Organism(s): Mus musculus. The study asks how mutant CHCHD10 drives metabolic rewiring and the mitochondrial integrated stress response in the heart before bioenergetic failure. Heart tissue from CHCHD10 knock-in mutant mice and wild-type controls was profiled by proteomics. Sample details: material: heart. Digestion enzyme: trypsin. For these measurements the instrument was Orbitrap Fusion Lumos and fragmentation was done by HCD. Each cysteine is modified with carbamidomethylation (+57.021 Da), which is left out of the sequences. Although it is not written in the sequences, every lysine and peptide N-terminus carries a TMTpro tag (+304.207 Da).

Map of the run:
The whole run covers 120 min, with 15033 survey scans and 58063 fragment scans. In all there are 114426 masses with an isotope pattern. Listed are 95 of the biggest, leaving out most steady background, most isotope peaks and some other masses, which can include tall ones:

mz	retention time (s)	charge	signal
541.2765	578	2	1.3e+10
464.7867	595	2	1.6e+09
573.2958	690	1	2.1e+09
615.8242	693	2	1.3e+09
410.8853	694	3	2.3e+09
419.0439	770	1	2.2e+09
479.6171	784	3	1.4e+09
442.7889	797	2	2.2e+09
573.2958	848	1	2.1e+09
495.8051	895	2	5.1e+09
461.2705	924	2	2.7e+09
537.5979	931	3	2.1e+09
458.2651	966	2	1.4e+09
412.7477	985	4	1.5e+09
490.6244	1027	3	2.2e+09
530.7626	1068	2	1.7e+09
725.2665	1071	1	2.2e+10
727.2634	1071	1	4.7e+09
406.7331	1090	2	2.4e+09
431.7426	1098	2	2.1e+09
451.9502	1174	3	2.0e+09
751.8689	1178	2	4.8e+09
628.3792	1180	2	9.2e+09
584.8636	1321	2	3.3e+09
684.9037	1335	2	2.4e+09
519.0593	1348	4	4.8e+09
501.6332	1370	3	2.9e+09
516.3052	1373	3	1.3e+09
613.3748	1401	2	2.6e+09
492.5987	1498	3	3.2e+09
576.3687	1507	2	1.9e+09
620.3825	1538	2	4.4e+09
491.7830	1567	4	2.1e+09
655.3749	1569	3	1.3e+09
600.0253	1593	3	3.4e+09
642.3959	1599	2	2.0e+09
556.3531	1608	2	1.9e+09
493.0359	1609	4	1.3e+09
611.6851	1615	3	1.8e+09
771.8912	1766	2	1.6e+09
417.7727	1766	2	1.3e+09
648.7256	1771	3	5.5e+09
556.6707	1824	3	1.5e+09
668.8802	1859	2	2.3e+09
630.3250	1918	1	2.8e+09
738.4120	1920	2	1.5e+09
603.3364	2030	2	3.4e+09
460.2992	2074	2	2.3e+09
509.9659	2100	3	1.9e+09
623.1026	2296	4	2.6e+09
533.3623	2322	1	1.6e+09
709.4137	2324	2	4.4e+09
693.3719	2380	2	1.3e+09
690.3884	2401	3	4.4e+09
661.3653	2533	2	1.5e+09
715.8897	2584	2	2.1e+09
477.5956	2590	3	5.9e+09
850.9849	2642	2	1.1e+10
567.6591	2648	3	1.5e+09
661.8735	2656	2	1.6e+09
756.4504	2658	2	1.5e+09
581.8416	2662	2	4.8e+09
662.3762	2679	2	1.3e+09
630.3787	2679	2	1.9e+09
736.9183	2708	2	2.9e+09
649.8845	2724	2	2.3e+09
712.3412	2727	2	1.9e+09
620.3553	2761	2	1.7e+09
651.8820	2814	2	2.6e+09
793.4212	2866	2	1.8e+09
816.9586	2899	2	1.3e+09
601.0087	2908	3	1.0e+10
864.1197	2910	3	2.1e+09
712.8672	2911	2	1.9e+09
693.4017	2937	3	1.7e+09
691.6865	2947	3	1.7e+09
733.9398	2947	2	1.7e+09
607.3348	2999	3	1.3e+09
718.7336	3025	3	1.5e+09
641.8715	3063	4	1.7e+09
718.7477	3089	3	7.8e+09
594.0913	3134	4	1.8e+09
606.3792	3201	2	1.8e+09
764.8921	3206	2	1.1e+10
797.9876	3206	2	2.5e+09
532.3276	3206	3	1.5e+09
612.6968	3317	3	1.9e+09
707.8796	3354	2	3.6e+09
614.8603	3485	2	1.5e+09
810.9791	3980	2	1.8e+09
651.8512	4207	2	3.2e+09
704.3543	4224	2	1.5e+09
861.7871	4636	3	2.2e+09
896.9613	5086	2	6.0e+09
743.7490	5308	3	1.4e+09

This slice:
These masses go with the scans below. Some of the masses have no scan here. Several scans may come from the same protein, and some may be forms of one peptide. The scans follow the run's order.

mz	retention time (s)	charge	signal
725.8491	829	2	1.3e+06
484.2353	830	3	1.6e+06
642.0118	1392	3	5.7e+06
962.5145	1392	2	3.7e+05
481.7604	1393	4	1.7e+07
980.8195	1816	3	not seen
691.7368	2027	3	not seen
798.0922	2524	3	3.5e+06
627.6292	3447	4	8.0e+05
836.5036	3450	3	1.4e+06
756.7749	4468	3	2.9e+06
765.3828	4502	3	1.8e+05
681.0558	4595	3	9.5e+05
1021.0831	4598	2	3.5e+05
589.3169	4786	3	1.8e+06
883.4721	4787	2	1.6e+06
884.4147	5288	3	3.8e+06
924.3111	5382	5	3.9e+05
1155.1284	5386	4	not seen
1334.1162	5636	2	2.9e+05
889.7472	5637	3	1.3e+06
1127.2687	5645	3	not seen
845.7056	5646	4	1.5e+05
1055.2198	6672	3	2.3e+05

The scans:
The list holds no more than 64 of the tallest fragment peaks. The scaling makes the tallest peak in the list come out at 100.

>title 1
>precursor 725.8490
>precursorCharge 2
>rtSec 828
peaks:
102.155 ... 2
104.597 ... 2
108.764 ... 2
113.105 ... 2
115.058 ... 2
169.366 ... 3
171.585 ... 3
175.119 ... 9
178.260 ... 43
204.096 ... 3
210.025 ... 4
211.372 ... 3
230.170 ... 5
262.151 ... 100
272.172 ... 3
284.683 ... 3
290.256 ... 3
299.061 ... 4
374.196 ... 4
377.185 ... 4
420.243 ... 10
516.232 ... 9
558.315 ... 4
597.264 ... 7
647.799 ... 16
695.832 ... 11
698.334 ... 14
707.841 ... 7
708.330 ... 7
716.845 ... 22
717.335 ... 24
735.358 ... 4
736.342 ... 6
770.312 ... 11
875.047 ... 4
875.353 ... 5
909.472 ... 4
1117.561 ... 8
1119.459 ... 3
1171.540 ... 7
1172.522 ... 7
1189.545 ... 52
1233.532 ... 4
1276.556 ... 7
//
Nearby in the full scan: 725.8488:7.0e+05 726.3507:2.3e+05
Candidate peptides:
1. DYDRGYDSR: secure
From: Eukaryotic translation initiation factor 4B (Eif4b, Q8BGD9)
Labelled peaks: [(175.119, "y1"), (262.151, "y2"), (420.243, "b1"), (516.232, "y8(2+)"), (597.264, "y5"), (698.334, "b3"), (716.845, "precursor-H2O(2+)"), (717.335, "precursor-NH3(2+)"), (735.358, "y6-H2O"), (736.342, "y6-NH3"), (1171.540, "b7-H2O"), (1172.522, "b7-NH3"), (1189.545, "b7")]

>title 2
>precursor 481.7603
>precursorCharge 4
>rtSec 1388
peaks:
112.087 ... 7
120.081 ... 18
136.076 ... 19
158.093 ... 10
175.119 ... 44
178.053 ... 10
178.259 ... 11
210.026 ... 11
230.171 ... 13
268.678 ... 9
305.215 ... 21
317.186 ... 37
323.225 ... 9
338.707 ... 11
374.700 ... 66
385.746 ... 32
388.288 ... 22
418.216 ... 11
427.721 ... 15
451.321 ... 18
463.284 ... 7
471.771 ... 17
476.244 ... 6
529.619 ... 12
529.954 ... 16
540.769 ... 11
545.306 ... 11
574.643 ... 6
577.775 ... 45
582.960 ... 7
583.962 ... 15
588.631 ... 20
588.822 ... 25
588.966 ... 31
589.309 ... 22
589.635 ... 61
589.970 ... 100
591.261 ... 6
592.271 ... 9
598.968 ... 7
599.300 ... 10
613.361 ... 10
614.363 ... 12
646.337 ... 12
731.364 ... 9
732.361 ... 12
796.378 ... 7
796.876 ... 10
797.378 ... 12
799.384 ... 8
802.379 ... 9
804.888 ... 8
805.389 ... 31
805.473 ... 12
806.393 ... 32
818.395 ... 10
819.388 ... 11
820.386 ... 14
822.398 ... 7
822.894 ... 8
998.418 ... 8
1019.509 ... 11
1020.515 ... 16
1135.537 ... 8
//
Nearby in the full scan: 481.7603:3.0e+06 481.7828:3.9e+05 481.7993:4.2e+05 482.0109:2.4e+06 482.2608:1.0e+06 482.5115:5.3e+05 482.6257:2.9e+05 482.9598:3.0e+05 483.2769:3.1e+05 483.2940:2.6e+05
Candidate peptides:
1. RGDDSFGDKYR: secure
From: Eukaryotic translation initiation factor 4B (Eif4b, Q8BGD9)
Labelled peaks: [(112.087, "immonium R-NH3"), (120.081, "immonium F"), (136.076, "immonium Y"), (158.093, "y1-NH3"), (175.119, "y1"), (305.215, "tag ion"), (317.186, "b3(2+)"), (374.700, "b4(2+)"), (385.746, "y3(2+)"), (418.216, "b5(2+)"), (471.771, "y5(2+)"), (529.619, "b9(3+)"), (529.954, "b9(3+)+i"), (545.306, "y6(2+)"), (577.775, "b8(2+)"), (588.822, "y7(2+)"), (646.337, "y8(2+)"), (731.364, "b4-NH3"), (732.361, "y10(2+)"), (818.395, "b5-NH3")]

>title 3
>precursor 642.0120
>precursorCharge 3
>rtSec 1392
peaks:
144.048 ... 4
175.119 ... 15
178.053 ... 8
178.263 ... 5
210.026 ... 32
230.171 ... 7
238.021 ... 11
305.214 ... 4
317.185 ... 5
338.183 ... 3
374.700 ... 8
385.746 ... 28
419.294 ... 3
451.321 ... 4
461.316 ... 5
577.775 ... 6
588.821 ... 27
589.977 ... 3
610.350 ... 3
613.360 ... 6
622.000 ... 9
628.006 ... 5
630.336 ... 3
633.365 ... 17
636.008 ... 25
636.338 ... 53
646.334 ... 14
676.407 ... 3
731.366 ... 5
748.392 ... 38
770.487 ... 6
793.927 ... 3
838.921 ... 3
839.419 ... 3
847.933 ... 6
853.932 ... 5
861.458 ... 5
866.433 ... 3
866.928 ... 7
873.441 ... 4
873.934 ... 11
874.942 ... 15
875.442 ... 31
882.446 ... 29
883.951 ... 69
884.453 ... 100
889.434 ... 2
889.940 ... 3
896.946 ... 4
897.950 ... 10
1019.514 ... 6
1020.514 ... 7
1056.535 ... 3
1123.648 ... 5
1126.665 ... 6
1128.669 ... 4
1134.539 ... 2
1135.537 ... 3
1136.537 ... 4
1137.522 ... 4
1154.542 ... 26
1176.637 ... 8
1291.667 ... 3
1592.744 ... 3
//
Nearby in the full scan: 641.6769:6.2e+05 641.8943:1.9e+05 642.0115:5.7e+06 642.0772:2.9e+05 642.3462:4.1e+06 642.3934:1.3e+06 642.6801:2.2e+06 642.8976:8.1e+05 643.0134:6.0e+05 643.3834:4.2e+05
Same neutral mass as scan 2, at another charge and at about the same time. Recurring here: scan 2's b3(2+), b4(2+), b8(2+), y1, y3(2+), y7(2+) and y8(2+).
Candidate peptides:
1. RGDDSFGDKYR: secure
From: Eukaryotic translation initiation factor 4B (Eif4b, Q8BGD9)
Labelled peaks: [(175.119, "y1"), (305.214, "tag ion"), (317.185, "b3(2+)"), (338.183, "y2"), (374.700, "b4(2+)"), (385.746, "y3(2+)"), (461.316, "b1"), (577.775, "b8(2+)"), (588.821, "y7(2+)"), (633.365, "b3"), (636.008, "precursor-H2O(3+)"), (636.338, "precursor-NH3(3+)"), (646.334, "y8(2+)"), (731.366, "b4-NH3"), (748.392, "b4"), (770.487, "y3"), (793.927, "b9(2+)"), (1136.537, "b8-H2O"), (1137.522, "b8-NH3"), (1154.542, "b8"), (1176.637, "y7"), (1291.667, "y8")]

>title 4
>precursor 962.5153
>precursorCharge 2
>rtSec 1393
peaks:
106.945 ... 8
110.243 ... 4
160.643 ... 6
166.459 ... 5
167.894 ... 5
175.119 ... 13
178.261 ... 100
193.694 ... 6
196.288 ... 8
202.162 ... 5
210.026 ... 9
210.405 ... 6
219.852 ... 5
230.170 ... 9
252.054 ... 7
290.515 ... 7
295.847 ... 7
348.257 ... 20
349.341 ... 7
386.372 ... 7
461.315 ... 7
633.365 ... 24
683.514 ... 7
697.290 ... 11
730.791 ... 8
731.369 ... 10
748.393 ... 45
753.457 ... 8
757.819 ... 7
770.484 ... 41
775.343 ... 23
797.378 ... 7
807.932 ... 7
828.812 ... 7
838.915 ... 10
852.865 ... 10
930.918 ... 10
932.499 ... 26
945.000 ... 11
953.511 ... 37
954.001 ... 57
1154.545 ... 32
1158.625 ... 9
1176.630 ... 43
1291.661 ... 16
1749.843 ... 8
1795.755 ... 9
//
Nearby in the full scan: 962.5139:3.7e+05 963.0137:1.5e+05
The same neutral mass as scan 3, at another charge and at about the same time. Recurring here: that scan's b1, b3, b4, b8, y1, y3, y7 and y8.
Candidate peptides:
1. RGDDSFGDKYR: secure
From: Eukaryotic translation initiation factor 4B (Eif4b, Q8BGD9)
Labelled peaks: [(175.119, "y1"), (461.315, "b1"), (633.365, "b3"), (731.369, "b4-NH3"), (748.393, "b4"), (753.457, "y3-NH3"), (770.484, "y3"), (953.511, "precursor-H2O(2+)"), (954.001, "precursor-NH3(2+)"), (1154.545, "b8"), (1158.625, "y7-H2O"), (1176.630, "y7"), (1291.661, "y8")]

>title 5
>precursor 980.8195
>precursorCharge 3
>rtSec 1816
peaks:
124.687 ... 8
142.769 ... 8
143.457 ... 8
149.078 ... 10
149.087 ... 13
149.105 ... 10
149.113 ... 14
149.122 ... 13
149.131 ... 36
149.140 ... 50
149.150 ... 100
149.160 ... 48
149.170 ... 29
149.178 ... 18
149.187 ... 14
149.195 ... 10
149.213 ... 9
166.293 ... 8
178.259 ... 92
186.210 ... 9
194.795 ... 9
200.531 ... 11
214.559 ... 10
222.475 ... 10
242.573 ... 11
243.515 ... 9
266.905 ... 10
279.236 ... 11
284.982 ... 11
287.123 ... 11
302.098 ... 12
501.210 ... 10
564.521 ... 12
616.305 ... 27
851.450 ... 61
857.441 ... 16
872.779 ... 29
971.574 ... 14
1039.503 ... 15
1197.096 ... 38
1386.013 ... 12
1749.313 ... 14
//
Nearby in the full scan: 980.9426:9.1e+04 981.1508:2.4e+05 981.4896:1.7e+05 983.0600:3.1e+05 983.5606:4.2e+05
Candidate peptides: not identified

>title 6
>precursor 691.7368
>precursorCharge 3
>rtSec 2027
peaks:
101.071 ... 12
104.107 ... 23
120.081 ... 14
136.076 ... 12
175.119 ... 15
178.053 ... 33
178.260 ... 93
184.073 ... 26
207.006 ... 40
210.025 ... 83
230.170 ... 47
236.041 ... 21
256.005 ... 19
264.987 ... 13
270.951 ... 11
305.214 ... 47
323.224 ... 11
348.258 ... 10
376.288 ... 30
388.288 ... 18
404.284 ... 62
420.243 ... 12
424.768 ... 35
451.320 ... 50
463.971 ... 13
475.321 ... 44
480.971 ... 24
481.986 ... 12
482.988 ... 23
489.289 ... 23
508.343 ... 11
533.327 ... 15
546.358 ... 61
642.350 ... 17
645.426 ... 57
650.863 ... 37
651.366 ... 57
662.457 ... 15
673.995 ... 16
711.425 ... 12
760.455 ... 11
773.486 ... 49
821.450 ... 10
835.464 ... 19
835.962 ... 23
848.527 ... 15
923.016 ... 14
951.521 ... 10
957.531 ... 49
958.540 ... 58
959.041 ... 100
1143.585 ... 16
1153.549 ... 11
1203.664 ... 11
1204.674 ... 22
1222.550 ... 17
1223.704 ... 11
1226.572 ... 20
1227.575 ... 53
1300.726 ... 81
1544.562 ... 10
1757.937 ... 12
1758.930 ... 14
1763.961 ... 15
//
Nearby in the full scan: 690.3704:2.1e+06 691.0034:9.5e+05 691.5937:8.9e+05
Candidate peptides:
1. VAAVQPPEEGPSRK: secure
From: Eukaryotic translation initiation factor 4B (Eif4b, Q8BGD9)
Labelled peaks: [(101.071, "immonium Q"), (305.214, "tag ion"), (376.288, "a1"), (404.284, "b1"), (424.768, "y5(2+)"), (451.320, "y1"), (475.321, "b2"), (489.289, "y6(2+)"), (546.358, "b3"), (642.350, "y9-NH3(2+)"), (645.426, "b4"), (650.863, "y9(2+)"), (651.366, "y9(2+)+i"), (773.486, "b5"), (835.464, "y13(2+)"), (835.962, "y13(2+)+i"), (848.527, "y5"), (1203.664, "y8"), (1300.726, "y9")]

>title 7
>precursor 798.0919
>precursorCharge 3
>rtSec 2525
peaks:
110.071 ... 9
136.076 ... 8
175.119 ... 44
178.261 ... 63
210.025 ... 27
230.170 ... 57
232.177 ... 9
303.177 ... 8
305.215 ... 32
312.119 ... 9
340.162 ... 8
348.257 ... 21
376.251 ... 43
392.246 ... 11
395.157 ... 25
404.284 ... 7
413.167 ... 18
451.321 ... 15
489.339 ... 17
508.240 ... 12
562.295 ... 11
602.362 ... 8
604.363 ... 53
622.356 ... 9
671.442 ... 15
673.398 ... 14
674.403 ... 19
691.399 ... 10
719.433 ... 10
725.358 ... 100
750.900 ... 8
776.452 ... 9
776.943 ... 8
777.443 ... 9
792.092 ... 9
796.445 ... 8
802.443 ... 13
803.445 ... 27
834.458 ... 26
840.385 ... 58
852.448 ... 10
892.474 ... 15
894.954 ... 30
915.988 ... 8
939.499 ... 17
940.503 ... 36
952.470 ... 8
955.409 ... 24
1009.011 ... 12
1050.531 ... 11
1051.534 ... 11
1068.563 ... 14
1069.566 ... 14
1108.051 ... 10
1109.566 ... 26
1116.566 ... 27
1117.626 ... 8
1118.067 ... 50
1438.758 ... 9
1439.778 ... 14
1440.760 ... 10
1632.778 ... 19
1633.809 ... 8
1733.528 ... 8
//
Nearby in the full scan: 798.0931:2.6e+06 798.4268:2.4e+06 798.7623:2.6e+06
Candidate peptides:
1. AIDSSNLKDDYSTAQR: secure
From: PCI domain-containing protein 2 (Pcid2, Q8BFV2)
Labelled peaks: [(136.076, "immonium Y"), (175.119, "y1"), (303.177, "y2"), (305.215, "tag ion"), (348.257, "a1"), (376.251, "b1"), (489.339, "b2"), (562.295, "y5"), (604.363, "b3"), (691.399, "b4"), (719.433, "b8(2+)"), (725.358, "y6"), (750.900, "y10(2+)"), (776.452, "internal LKDD"), (776.943, "b9(2+)"), (777.443, "b9(2+)+i"), (792.092, "precursor-H2O(3+)"), (834.458, "b10(2+)"), (840.385, "y7"), (892.474, "b6"), (894.954, "y13(2+)"), (915.988, "b11(2+)"), (952.470, "y14(2+)"), (955.409, "y8"), (1009.011, "y15(2+)"), (1109.566, "b15(2+)")]

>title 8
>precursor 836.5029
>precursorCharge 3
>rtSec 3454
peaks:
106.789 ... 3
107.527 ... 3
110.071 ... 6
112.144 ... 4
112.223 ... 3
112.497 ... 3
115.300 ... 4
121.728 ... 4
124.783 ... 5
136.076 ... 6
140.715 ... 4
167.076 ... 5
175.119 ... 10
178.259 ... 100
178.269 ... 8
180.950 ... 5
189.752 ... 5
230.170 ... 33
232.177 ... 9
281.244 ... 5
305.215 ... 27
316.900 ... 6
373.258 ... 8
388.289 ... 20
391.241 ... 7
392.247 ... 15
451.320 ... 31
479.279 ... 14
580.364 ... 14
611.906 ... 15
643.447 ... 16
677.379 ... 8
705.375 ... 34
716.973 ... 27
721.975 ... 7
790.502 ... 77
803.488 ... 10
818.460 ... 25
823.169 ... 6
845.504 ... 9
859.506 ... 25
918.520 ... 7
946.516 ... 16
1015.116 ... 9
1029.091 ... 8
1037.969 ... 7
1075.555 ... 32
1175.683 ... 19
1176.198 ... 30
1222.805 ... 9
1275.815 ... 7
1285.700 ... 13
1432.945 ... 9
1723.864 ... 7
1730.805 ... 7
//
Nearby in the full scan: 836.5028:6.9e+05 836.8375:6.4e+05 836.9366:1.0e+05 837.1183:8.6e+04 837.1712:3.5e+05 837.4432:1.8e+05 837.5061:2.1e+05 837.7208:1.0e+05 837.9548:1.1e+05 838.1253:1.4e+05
Candidate peptides:
1. SSPEIQEPIKPLEK: secure
From: RAB11-binding protein RELCH (Relch, Q148V7)
Labelled peaks: [(305.215, "tag ion"), (392.247, "b1"), (451.320, "y1"), (479.279, "b2"), (580.364, "y2"), (611.906, "y5(2+)"), (643.447, "internal PIK"), (677.379, "a4"), (705.375, "b4"), (716.973, "y7(2+)"), (790.502, "y4"), (818.460, "b5"), (859.506, "b10(2+)"), (918.520, "a6"), (946.516, "b6"), (1015.116, "y12(2+)"), (1029.091, "b13(2+)"), (1075.555, "b7"), (1222.805, "y5"), (1285.700, "b9"), (1432.945, "y7")]

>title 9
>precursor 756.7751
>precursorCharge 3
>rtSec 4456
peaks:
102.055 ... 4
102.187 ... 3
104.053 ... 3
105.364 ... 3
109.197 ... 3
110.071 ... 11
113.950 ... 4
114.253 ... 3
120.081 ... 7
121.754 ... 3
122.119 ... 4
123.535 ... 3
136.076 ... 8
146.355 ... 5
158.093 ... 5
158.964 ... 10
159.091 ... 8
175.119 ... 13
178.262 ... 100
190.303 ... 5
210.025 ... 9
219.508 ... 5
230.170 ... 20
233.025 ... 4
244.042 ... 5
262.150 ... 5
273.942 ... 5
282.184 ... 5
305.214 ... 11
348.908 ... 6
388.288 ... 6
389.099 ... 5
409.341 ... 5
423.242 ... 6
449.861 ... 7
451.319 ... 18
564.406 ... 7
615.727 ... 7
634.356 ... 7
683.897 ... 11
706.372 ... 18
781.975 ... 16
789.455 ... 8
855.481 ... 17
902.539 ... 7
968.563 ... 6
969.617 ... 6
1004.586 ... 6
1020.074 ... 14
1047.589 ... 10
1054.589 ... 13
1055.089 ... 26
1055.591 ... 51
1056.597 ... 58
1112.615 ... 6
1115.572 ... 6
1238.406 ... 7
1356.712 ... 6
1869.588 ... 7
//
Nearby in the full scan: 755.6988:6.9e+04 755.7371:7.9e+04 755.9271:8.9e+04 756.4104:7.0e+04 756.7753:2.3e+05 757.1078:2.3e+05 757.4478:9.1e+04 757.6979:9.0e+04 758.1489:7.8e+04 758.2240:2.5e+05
Candidate peptides:
1. GAGTDEKVLTEIIASR: secure
From: Annexin A5 (Anxa5, P48036)
Labelled peaks: [(102.055, "immonium E"), (158.093, "y1-NH3"), (175.119, "y1"), (262.150, "y2"), (305.214, "tag ion"), (634.356, "b7(2+)"), (683.897, "b8(2+)"), (706.372, "b5"), (781.975, "y11(2+)"), (789.455, "y7"), (855.481, "b11(2+)"), (902.539, "y8"), (968.563, "b13(2+)"), (1047.589, "b15(2+)")]

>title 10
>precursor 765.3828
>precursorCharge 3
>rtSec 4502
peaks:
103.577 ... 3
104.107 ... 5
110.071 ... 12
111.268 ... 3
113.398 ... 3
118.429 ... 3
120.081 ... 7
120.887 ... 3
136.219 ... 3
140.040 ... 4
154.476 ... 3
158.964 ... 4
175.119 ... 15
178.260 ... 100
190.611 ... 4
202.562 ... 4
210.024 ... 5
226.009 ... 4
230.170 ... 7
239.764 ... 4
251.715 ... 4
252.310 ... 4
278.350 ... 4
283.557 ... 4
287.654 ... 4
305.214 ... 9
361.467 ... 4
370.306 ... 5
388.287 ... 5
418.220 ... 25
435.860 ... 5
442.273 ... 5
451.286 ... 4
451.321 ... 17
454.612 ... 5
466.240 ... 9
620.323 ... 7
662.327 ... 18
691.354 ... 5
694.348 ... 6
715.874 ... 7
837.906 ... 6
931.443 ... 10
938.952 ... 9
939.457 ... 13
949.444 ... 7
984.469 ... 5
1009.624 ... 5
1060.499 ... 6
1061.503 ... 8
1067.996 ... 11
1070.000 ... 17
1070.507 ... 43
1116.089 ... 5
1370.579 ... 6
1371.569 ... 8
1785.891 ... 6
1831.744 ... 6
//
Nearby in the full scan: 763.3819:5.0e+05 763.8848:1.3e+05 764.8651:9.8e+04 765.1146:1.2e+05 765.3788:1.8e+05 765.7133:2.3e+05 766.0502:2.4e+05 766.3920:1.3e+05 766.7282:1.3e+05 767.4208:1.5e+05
Candidate peptides:
1. EGEAEELATELREDGWR: probable
From: Serine/threonine-protein kinase SBK2 (Sbk2, P0C5K1)
Labelled peaks: [(175.119, "y1"), (305.214, "tag ion"), (418.220, "y3"), (466.240, "y7(2+)"), (620.323, "b3"), (691.354, "b4"), (837.906, "y14(2+)"), (931.443, "b6-H2O"), (938.952, "b14(2+)"), (939.457, "b14(2+)+i"), (949.444, "b6"), (1060.499, "y8"), (1061.503, "y8+i")]

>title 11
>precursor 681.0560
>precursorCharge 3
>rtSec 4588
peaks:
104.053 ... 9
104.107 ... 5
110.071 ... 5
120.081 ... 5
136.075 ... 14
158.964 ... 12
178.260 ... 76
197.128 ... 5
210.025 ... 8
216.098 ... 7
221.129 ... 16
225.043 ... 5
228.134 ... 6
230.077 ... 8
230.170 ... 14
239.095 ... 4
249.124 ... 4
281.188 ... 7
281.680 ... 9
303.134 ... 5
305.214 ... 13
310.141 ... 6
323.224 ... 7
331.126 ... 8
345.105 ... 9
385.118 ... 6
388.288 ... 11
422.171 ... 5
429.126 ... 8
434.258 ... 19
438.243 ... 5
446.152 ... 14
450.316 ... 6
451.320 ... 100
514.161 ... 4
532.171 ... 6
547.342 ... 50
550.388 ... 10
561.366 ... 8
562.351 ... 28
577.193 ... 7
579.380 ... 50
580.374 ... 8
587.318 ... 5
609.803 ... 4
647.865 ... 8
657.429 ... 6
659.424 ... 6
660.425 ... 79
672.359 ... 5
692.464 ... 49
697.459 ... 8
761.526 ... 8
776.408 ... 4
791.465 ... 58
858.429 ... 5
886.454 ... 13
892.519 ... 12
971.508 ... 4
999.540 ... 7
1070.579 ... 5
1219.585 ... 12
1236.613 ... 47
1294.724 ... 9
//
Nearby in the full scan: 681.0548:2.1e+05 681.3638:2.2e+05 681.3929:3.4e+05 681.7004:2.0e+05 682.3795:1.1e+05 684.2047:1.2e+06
Candidate peptides:
1. ELIMTNDDILQK: secure
From: Armadillo repeat-containing protein 8 (Armc8, Q9DBR3)
Labelled peaks: [(104.053, "immonium M"), (216.098, "internal TN"), (230.077, "internal ND"), (281.680, "y2-NH3(2+)"), (305.214, "tag ion"), (331.126, "internal TND"), (345.105, "internal NDD"), (434.258, "b1"), (446.152, "internal TNDD"), (451.320, "y1"), (547.342, "b2"), (561.366, "y2-H2O"), (562.351, "y2-NH3"), (579.380, "y2"), (660.425, "b3"), (692.464, "y3"), (791.465, "b4"), (892.519, "b5"), (1219.585, "b8-NH3"), (1236.613, "b8")]

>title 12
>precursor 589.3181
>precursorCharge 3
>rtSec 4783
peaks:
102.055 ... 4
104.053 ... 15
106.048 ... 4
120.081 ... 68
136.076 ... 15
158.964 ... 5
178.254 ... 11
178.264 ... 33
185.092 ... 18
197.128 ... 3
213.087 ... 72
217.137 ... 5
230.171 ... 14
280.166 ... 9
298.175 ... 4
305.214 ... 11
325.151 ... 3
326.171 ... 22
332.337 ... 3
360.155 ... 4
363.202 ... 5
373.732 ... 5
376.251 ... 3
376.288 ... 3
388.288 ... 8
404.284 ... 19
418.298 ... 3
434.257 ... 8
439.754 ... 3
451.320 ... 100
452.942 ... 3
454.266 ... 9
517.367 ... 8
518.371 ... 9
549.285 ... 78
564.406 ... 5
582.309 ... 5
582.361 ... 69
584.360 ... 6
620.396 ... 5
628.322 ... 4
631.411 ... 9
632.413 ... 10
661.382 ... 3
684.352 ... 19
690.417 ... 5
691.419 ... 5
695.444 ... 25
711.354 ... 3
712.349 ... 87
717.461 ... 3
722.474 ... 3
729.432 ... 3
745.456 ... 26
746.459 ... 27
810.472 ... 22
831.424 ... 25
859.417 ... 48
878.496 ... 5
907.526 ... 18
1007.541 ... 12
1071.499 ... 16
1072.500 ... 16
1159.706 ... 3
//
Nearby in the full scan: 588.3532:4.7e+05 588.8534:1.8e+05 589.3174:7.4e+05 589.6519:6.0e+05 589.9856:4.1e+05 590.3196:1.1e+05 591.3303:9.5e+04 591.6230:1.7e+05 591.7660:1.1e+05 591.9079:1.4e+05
Candidate peptides:
1. EDYFPDLMK: secure
From: Actin-histidine N-methyltransferase (Setd3, Q91WC0)
Labelled peaks: [(102.055, "immonium E"), (104.053, "immonium M"), (120.081, "immonium F"), (136.076, "immonium Y"), (185.092, "internal PD-CO"), (213.087, "internal PD"), (305.214, "tag ion"), (326.171, "internal PDL"), (360.155, "internal FPD"), (434.257, "b1"), (451.320, "y1"), (454.266, "y5(2+)"), (549.285, "b2"), (582.361, "y2"), (684.352, "a3"), (695.444, "y3"), (712.349, "b3"), (810.472, "y4"), (831.424, "a4"), (859.417, "b4"), (907.526, "y5"), (1071.499, "b6"), (1072.500, "b6+i")]

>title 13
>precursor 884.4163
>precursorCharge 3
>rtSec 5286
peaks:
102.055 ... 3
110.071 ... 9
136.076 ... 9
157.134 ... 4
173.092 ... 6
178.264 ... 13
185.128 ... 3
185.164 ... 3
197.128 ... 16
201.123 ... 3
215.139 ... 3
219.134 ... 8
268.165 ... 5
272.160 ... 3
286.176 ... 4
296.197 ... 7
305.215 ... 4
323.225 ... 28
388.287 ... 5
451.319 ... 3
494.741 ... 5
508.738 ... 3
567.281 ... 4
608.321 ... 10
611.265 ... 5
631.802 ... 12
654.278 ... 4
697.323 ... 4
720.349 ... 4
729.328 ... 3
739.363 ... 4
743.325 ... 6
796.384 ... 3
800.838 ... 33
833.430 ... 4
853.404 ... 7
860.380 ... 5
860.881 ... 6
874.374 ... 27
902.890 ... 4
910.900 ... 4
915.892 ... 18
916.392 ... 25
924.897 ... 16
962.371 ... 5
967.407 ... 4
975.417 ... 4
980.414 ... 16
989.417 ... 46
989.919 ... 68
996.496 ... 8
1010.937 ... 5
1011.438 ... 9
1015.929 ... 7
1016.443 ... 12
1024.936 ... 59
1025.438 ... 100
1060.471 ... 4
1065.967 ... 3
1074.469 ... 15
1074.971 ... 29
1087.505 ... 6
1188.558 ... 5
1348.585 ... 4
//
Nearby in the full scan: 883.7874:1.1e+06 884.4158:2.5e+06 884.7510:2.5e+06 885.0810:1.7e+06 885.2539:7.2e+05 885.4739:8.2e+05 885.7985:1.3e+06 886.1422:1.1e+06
Candidate peptides:
1. TSDMGGYATCHDFTEAVITALS: secure
From: Isocitrate dehydrogenase [NAD] subunit, mitochondrial (Idh3b, A0A668KL51)
Labelled peaks: [(102.055, "immonium E"), (110.071, "immonium H"), (136.076, "immonium Y"), (157.134, "internal AL-CO"), (173.092, "internal AT"), (185.128, "internal AL"), (197.128, "internal IT-H2O"), (201.123, "y2-H2O"), (215.139, "internal IT"), (219.134, "y2"), (268.165, "internal ITA-H2O"), (272.160, "y3-H2O"), (286.176, "internal ITA"), (305.215, "tag ion"), (608.321, "b3"), (739.363, "b4"), (743.325, "b11(2+)"), (796.384, "b5"), (800.838, "b12(2+)"), (853.404, "b6"), (874.374, "b13(2+)"), (915.892, "b14-H2O(2+)"), (916.392, "b14-H2O(2+)+i"), (924.897, "b14(2+)"), (980.414, "b15-H2O(2+)"), (989.417, "b15(2+)"), (989.919, "b15(2+)+i"), (1015.929, "b16-H2O(2+)"), (1024.936, "b16(2+)"), (1025.438, "b16(2+)+i"), (1074.469, "b17(2+)"), (1074.971, "b17(2+)+i"), (1087.505, "b8"), (1188.558, "b9"), (1348.585, "b10")]

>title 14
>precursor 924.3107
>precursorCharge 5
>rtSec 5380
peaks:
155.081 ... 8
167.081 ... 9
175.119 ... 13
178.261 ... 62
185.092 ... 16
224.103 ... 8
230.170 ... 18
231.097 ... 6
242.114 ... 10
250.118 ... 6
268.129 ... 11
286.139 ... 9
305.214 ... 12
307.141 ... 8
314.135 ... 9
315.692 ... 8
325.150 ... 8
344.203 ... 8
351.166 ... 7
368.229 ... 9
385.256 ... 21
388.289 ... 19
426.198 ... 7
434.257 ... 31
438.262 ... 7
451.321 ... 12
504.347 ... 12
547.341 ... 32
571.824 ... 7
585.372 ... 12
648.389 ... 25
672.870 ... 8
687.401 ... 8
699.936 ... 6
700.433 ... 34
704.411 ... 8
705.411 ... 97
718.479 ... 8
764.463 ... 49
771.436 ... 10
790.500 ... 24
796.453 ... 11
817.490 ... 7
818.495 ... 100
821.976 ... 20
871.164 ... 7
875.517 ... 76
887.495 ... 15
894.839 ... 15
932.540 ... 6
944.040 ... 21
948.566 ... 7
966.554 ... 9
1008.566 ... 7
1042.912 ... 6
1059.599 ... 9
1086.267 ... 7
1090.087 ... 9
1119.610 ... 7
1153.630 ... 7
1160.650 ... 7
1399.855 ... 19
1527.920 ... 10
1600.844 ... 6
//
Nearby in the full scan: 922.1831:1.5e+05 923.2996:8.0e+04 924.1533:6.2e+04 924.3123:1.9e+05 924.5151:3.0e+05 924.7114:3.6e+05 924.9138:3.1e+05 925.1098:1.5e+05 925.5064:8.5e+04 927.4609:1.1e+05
Candidate peptides:
1. EITGIGPSTTTETETIAKYEIMDGAPVKGESIPIR: secure
From: Vacuolar protein sorting-associated protein 26A (Vps26a, P40336)
Labelled peaks: [(155.081, "internal GP"), (167.081, "internal PS-H2O"), (175.119, "y1"), (185.092, "internal PS"), (224.103, "internal GPS-H2O"), (231.097, "internal TE"), (242.114, "internal GPS"), (268.129, "internal PST-H2O"), (286.139, "internal PST"), (305.214, "tag ion"), (368.229, "y3-NH3"), (385.256, "y3"), (434.257, "b1"), (504.347, "internal AK"), (547.341, "b2"), (585.372, "y5"), (648.389, "b3"), (687.401, "b4-H2O"), (700.433, "y10(2+)"), (705.411, "b4"), (718.479, "internal TIAK"), (764.463, "y12(2+)"), (771.436, "y7"), (790.500, "a5"), (796.453, "internal AKYE"), (818.495, "b5"), (821.976, "y13(2+)"), (871.164, "y18(3+)"), (875.517, "b6"), (887.495, "y14(2+)"), (894.839, "y19(3+)"), (932.540, "y20(3+)"), (944.040, "y15(2+)"), (1008.566, "y16(2+)"), (1042.912, "y23(3+)"), (1059.599, "b8"), (1090.087, "y17(2+)"), (1119.610, "y25(3+)"), (1160.650, "b9"), (1399.855, "y10"), (1527.920, "y12"), (1600.844, "b25-H2O(2+)")]

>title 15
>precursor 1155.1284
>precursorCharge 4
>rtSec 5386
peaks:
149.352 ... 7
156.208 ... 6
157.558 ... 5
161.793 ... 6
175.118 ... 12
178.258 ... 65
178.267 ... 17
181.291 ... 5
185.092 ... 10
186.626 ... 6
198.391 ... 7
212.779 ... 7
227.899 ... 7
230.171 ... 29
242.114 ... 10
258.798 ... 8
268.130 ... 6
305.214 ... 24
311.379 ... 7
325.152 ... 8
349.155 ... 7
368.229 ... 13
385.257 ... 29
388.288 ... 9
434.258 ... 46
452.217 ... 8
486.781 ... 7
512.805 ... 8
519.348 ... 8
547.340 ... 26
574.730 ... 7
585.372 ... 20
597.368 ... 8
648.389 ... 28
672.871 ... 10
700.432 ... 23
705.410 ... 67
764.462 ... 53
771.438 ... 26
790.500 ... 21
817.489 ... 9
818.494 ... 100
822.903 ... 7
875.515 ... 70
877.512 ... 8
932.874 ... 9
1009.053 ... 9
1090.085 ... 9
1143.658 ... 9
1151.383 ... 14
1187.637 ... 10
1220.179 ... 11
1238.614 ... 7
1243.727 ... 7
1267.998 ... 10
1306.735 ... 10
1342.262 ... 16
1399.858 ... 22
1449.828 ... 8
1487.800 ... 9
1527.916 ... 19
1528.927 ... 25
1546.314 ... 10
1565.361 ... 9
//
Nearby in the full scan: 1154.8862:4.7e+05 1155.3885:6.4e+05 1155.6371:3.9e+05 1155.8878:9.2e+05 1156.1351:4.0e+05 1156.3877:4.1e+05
The same neutral mass as scan 14, at another charge and at about the same time. Recurring here: that scan's y3, y5, y7, y10, y10(2+), y12, y12(2+) and y17(2+).
Candidate peptides:
1. EITGIGPSTTTETETIAKYEIMDGAPVKGESIPIR: probable
From: Vacuolar protein sorting-associated protein 26A (Vps26a, P40336)
Labelled peaks: [(175.118, "y1"), (185.092, "internal PS"), (242.114, "internal GPS"), (305.214, "tag ion"), (368.229, "y3-NH3"), (385.257, "y3"), (434.258, "b1"), (519.348, "a2"), (547.340, "b2"), (585.372, "y5"), (648.389, "b3"), (700.432, "y10(2+)"), (705.410, "b4"), (764.462, "y12(2+)"), (771.438, "y7"), (790.500, "a5"), (818.494, "b5"), (875.515, "b6"), (1090.085, "y17(2+)"), (1220.179, "b18(2+)"), (1399.858, "y10"), (1527.916, "y12"), (1528.927, "y12+i")]

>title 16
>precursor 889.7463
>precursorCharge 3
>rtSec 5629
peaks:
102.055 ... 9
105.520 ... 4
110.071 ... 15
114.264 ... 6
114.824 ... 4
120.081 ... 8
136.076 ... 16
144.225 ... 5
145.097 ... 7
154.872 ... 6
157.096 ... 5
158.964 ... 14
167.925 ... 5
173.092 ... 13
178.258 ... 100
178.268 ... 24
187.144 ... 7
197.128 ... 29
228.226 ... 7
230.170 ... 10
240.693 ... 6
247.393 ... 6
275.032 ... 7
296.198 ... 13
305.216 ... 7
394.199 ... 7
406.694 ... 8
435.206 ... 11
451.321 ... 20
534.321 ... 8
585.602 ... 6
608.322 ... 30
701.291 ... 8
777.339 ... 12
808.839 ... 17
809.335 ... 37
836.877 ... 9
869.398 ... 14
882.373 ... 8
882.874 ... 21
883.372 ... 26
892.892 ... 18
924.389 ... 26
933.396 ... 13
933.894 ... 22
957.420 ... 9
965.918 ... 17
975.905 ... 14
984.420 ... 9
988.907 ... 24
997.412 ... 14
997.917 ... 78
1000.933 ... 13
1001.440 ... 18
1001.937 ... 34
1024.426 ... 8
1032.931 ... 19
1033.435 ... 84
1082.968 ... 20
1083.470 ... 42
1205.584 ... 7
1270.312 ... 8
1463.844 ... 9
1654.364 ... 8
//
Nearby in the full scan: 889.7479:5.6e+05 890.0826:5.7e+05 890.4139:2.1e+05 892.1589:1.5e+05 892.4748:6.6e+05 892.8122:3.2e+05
Compared with scan 13, the neutral mass is about 15.99 Da heavier. Recurring here: that scan's b3. Moved by the same mass, divided by the ion's charge: scan 13's b6 to 869.398, b12(2+) to 808.839, b13(2+) to 882.373, b15(2+) to 997.412, b16(2+) to 1032.931.
Candidate peptides:
1. TSDM(ox)GGYATCHDFTEAVITALS: probable
From: Isocitrate dehydrogenase [NAD] subunit, mitochondrial (Idh3b, A0A668KL51)
Labelled peaks: [(102.055, "immonium E"), (110.071, "immonium H"), (120.081, "immonium F"), (136.076, "immonium Y"), (305.216, "tag ion"), (608.322, "b3"), (808.839, "b12(2+)"), (869.398, "b6"), (882.373, "b13(2+)"), (997.412, "b15(2+)"), (1032.931, "b16(2+)")]

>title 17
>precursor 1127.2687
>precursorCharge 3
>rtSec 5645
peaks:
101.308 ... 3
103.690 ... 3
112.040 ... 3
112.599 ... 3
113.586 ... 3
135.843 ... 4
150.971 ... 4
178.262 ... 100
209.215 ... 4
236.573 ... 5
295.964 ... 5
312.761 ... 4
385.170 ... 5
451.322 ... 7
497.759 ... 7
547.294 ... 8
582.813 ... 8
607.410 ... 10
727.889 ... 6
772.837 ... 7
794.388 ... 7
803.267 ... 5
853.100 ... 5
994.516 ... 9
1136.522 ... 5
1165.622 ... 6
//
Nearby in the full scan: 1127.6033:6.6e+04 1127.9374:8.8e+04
Candidate peptides:
1. GDGPYSLVAVINSAQDAPSEAPTEVGVK: uncertain
From: Contactin-1 (Cntn1, P12960), if the peptide is right
Labelled peaks: [(451.322, "y1"), (607.410, "y3"), (794.388, "b5"), (994.516, "b7")]

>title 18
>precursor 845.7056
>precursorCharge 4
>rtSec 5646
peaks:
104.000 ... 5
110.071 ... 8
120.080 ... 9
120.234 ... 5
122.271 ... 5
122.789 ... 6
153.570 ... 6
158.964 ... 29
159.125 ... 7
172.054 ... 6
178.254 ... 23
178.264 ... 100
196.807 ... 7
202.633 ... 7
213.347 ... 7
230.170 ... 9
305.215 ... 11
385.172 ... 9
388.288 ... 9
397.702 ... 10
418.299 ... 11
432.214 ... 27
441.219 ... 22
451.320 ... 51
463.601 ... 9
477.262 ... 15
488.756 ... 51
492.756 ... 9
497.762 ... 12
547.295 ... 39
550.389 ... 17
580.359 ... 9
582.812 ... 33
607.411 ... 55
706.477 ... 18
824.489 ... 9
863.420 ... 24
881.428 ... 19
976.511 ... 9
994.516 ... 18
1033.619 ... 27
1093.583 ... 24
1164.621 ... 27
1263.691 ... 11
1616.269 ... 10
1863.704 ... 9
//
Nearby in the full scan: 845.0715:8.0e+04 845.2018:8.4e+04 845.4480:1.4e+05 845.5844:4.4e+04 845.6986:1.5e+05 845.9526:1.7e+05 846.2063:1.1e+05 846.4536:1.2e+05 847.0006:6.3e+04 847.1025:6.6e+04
Candidate peptides:
1. GDGPYSLVAVINSAQDAPSEAPTEVGVK: probable
From: Contactin-1 (Cntn1, P12960)
Labelled peaks: [(305.215, "tag ion"), (385.172, "internal APSE"), (451.320, "y1"), (477.262, "b2"), (550.389, "y2"), (607.411, "y3"), (706.477, "y4"), (863.420, "b6-H2O"), (881.428, "b6"), (976.511, "b7-H2O"), (994.516, "b7"), (1033.619, "y7"), (1093.583, "b8"), (1164.621, "b9"), (1263.691, "b10")]

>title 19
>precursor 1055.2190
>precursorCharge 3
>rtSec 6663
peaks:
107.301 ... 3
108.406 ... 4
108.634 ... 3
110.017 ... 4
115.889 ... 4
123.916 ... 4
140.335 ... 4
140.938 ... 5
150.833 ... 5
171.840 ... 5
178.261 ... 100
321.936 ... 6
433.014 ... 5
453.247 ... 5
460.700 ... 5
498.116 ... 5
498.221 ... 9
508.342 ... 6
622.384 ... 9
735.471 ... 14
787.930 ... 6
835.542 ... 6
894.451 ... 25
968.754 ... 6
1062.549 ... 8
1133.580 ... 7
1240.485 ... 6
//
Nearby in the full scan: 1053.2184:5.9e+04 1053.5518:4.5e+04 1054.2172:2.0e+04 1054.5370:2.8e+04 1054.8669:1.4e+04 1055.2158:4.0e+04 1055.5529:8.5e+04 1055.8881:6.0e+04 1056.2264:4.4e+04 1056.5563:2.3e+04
Candidate peptides:
1. AQSSSEPAAEEYTLMSIDTIINGK: probable
From: Glutamate--cysteine ligase catalytic subunit (Gclc, P97494)
Labelled peaks: [(498.221, "internal PAAEE"), (508.342, "y2"), (622.384, "y3"), (735.471, "y4"), (894.451, "b6"), (1062.549, "b8"), (1133.580, "b9")]

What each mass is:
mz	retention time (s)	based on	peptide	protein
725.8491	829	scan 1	DYDRGYDSR	Eif4b
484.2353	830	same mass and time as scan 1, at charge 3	DYDRGYDSR	Eif4b
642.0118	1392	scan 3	RGDDSFGDKYR	Eif4b
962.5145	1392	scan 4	RGDDSFGDKYR	Eif4b
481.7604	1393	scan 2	RGDDSFGDKYR	Eif4b
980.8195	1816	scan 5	unassigned	-
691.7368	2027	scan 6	VAAVQPPEEGPSRK	Eif4b
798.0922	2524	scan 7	AIDSSNLKDDYSTAQR	Pcid2
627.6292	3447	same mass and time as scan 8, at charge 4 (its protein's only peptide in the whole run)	SSPEIQEPIKPLEK	Relch (rests on one peptide)
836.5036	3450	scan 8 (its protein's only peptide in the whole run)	SSPEIQEPIKPLEK	Relch (rests on one peptide)
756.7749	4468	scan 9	GAGTDEKVLTEIIASR	Anxa5
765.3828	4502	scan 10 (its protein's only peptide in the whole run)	EGEAEELATELREDGWR	Sbk2 (rests on one peptide)
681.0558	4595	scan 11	ELIMTNDDILQK	Armc8
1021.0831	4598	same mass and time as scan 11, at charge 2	ELIMTNDDILQK	Armc8
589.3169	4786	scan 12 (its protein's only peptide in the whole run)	EDYFPDLMK	Setd3 (rests on one peptide)
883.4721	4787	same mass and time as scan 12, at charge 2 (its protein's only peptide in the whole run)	EDYFPDLMK	Setd3 (rests on one peptide)
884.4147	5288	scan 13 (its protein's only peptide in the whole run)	TSDMGGYATCHDFTEAVITALS	Idh3b (rests on one peptide)
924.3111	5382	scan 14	EITGIGPSTTTETETIAKYEIMDGAPVKGESIPIR	Vps26a
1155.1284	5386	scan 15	EITGIGPSTTTETETIAKYEIMDGAPVKGESIPIR	Vps26a
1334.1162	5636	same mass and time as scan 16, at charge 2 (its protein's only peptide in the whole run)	TSDM(ox)GGYATCHDFTEAVITALS	Idh3b (rests on one peptide)
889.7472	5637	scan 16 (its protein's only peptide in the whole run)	TSDM(ox)GGYATCHDFTEAVITALS	Idh3b (rests on one peptide)
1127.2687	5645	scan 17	GDGPYSLVAVINSAQDAPSEAPTEVGVK (uncertain)	Cntn1, if the peptide is right
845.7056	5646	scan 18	GDGPYSLVAVINSAQDAPSEAPTEVGVK	Cntn1
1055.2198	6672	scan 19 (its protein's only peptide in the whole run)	AQSSSEPAAEEYTLMSIDTIINGK	Gclc (rests on one peptide)

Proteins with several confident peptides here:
- Scans 1, 2, 3, 4 and 6: 3 peptides of Eukaryotic translation initiation factor 4B (Eif4b, Q8BGD9). These scans cover residues 215-225, 265-273 and 512-525 of its 611 residues.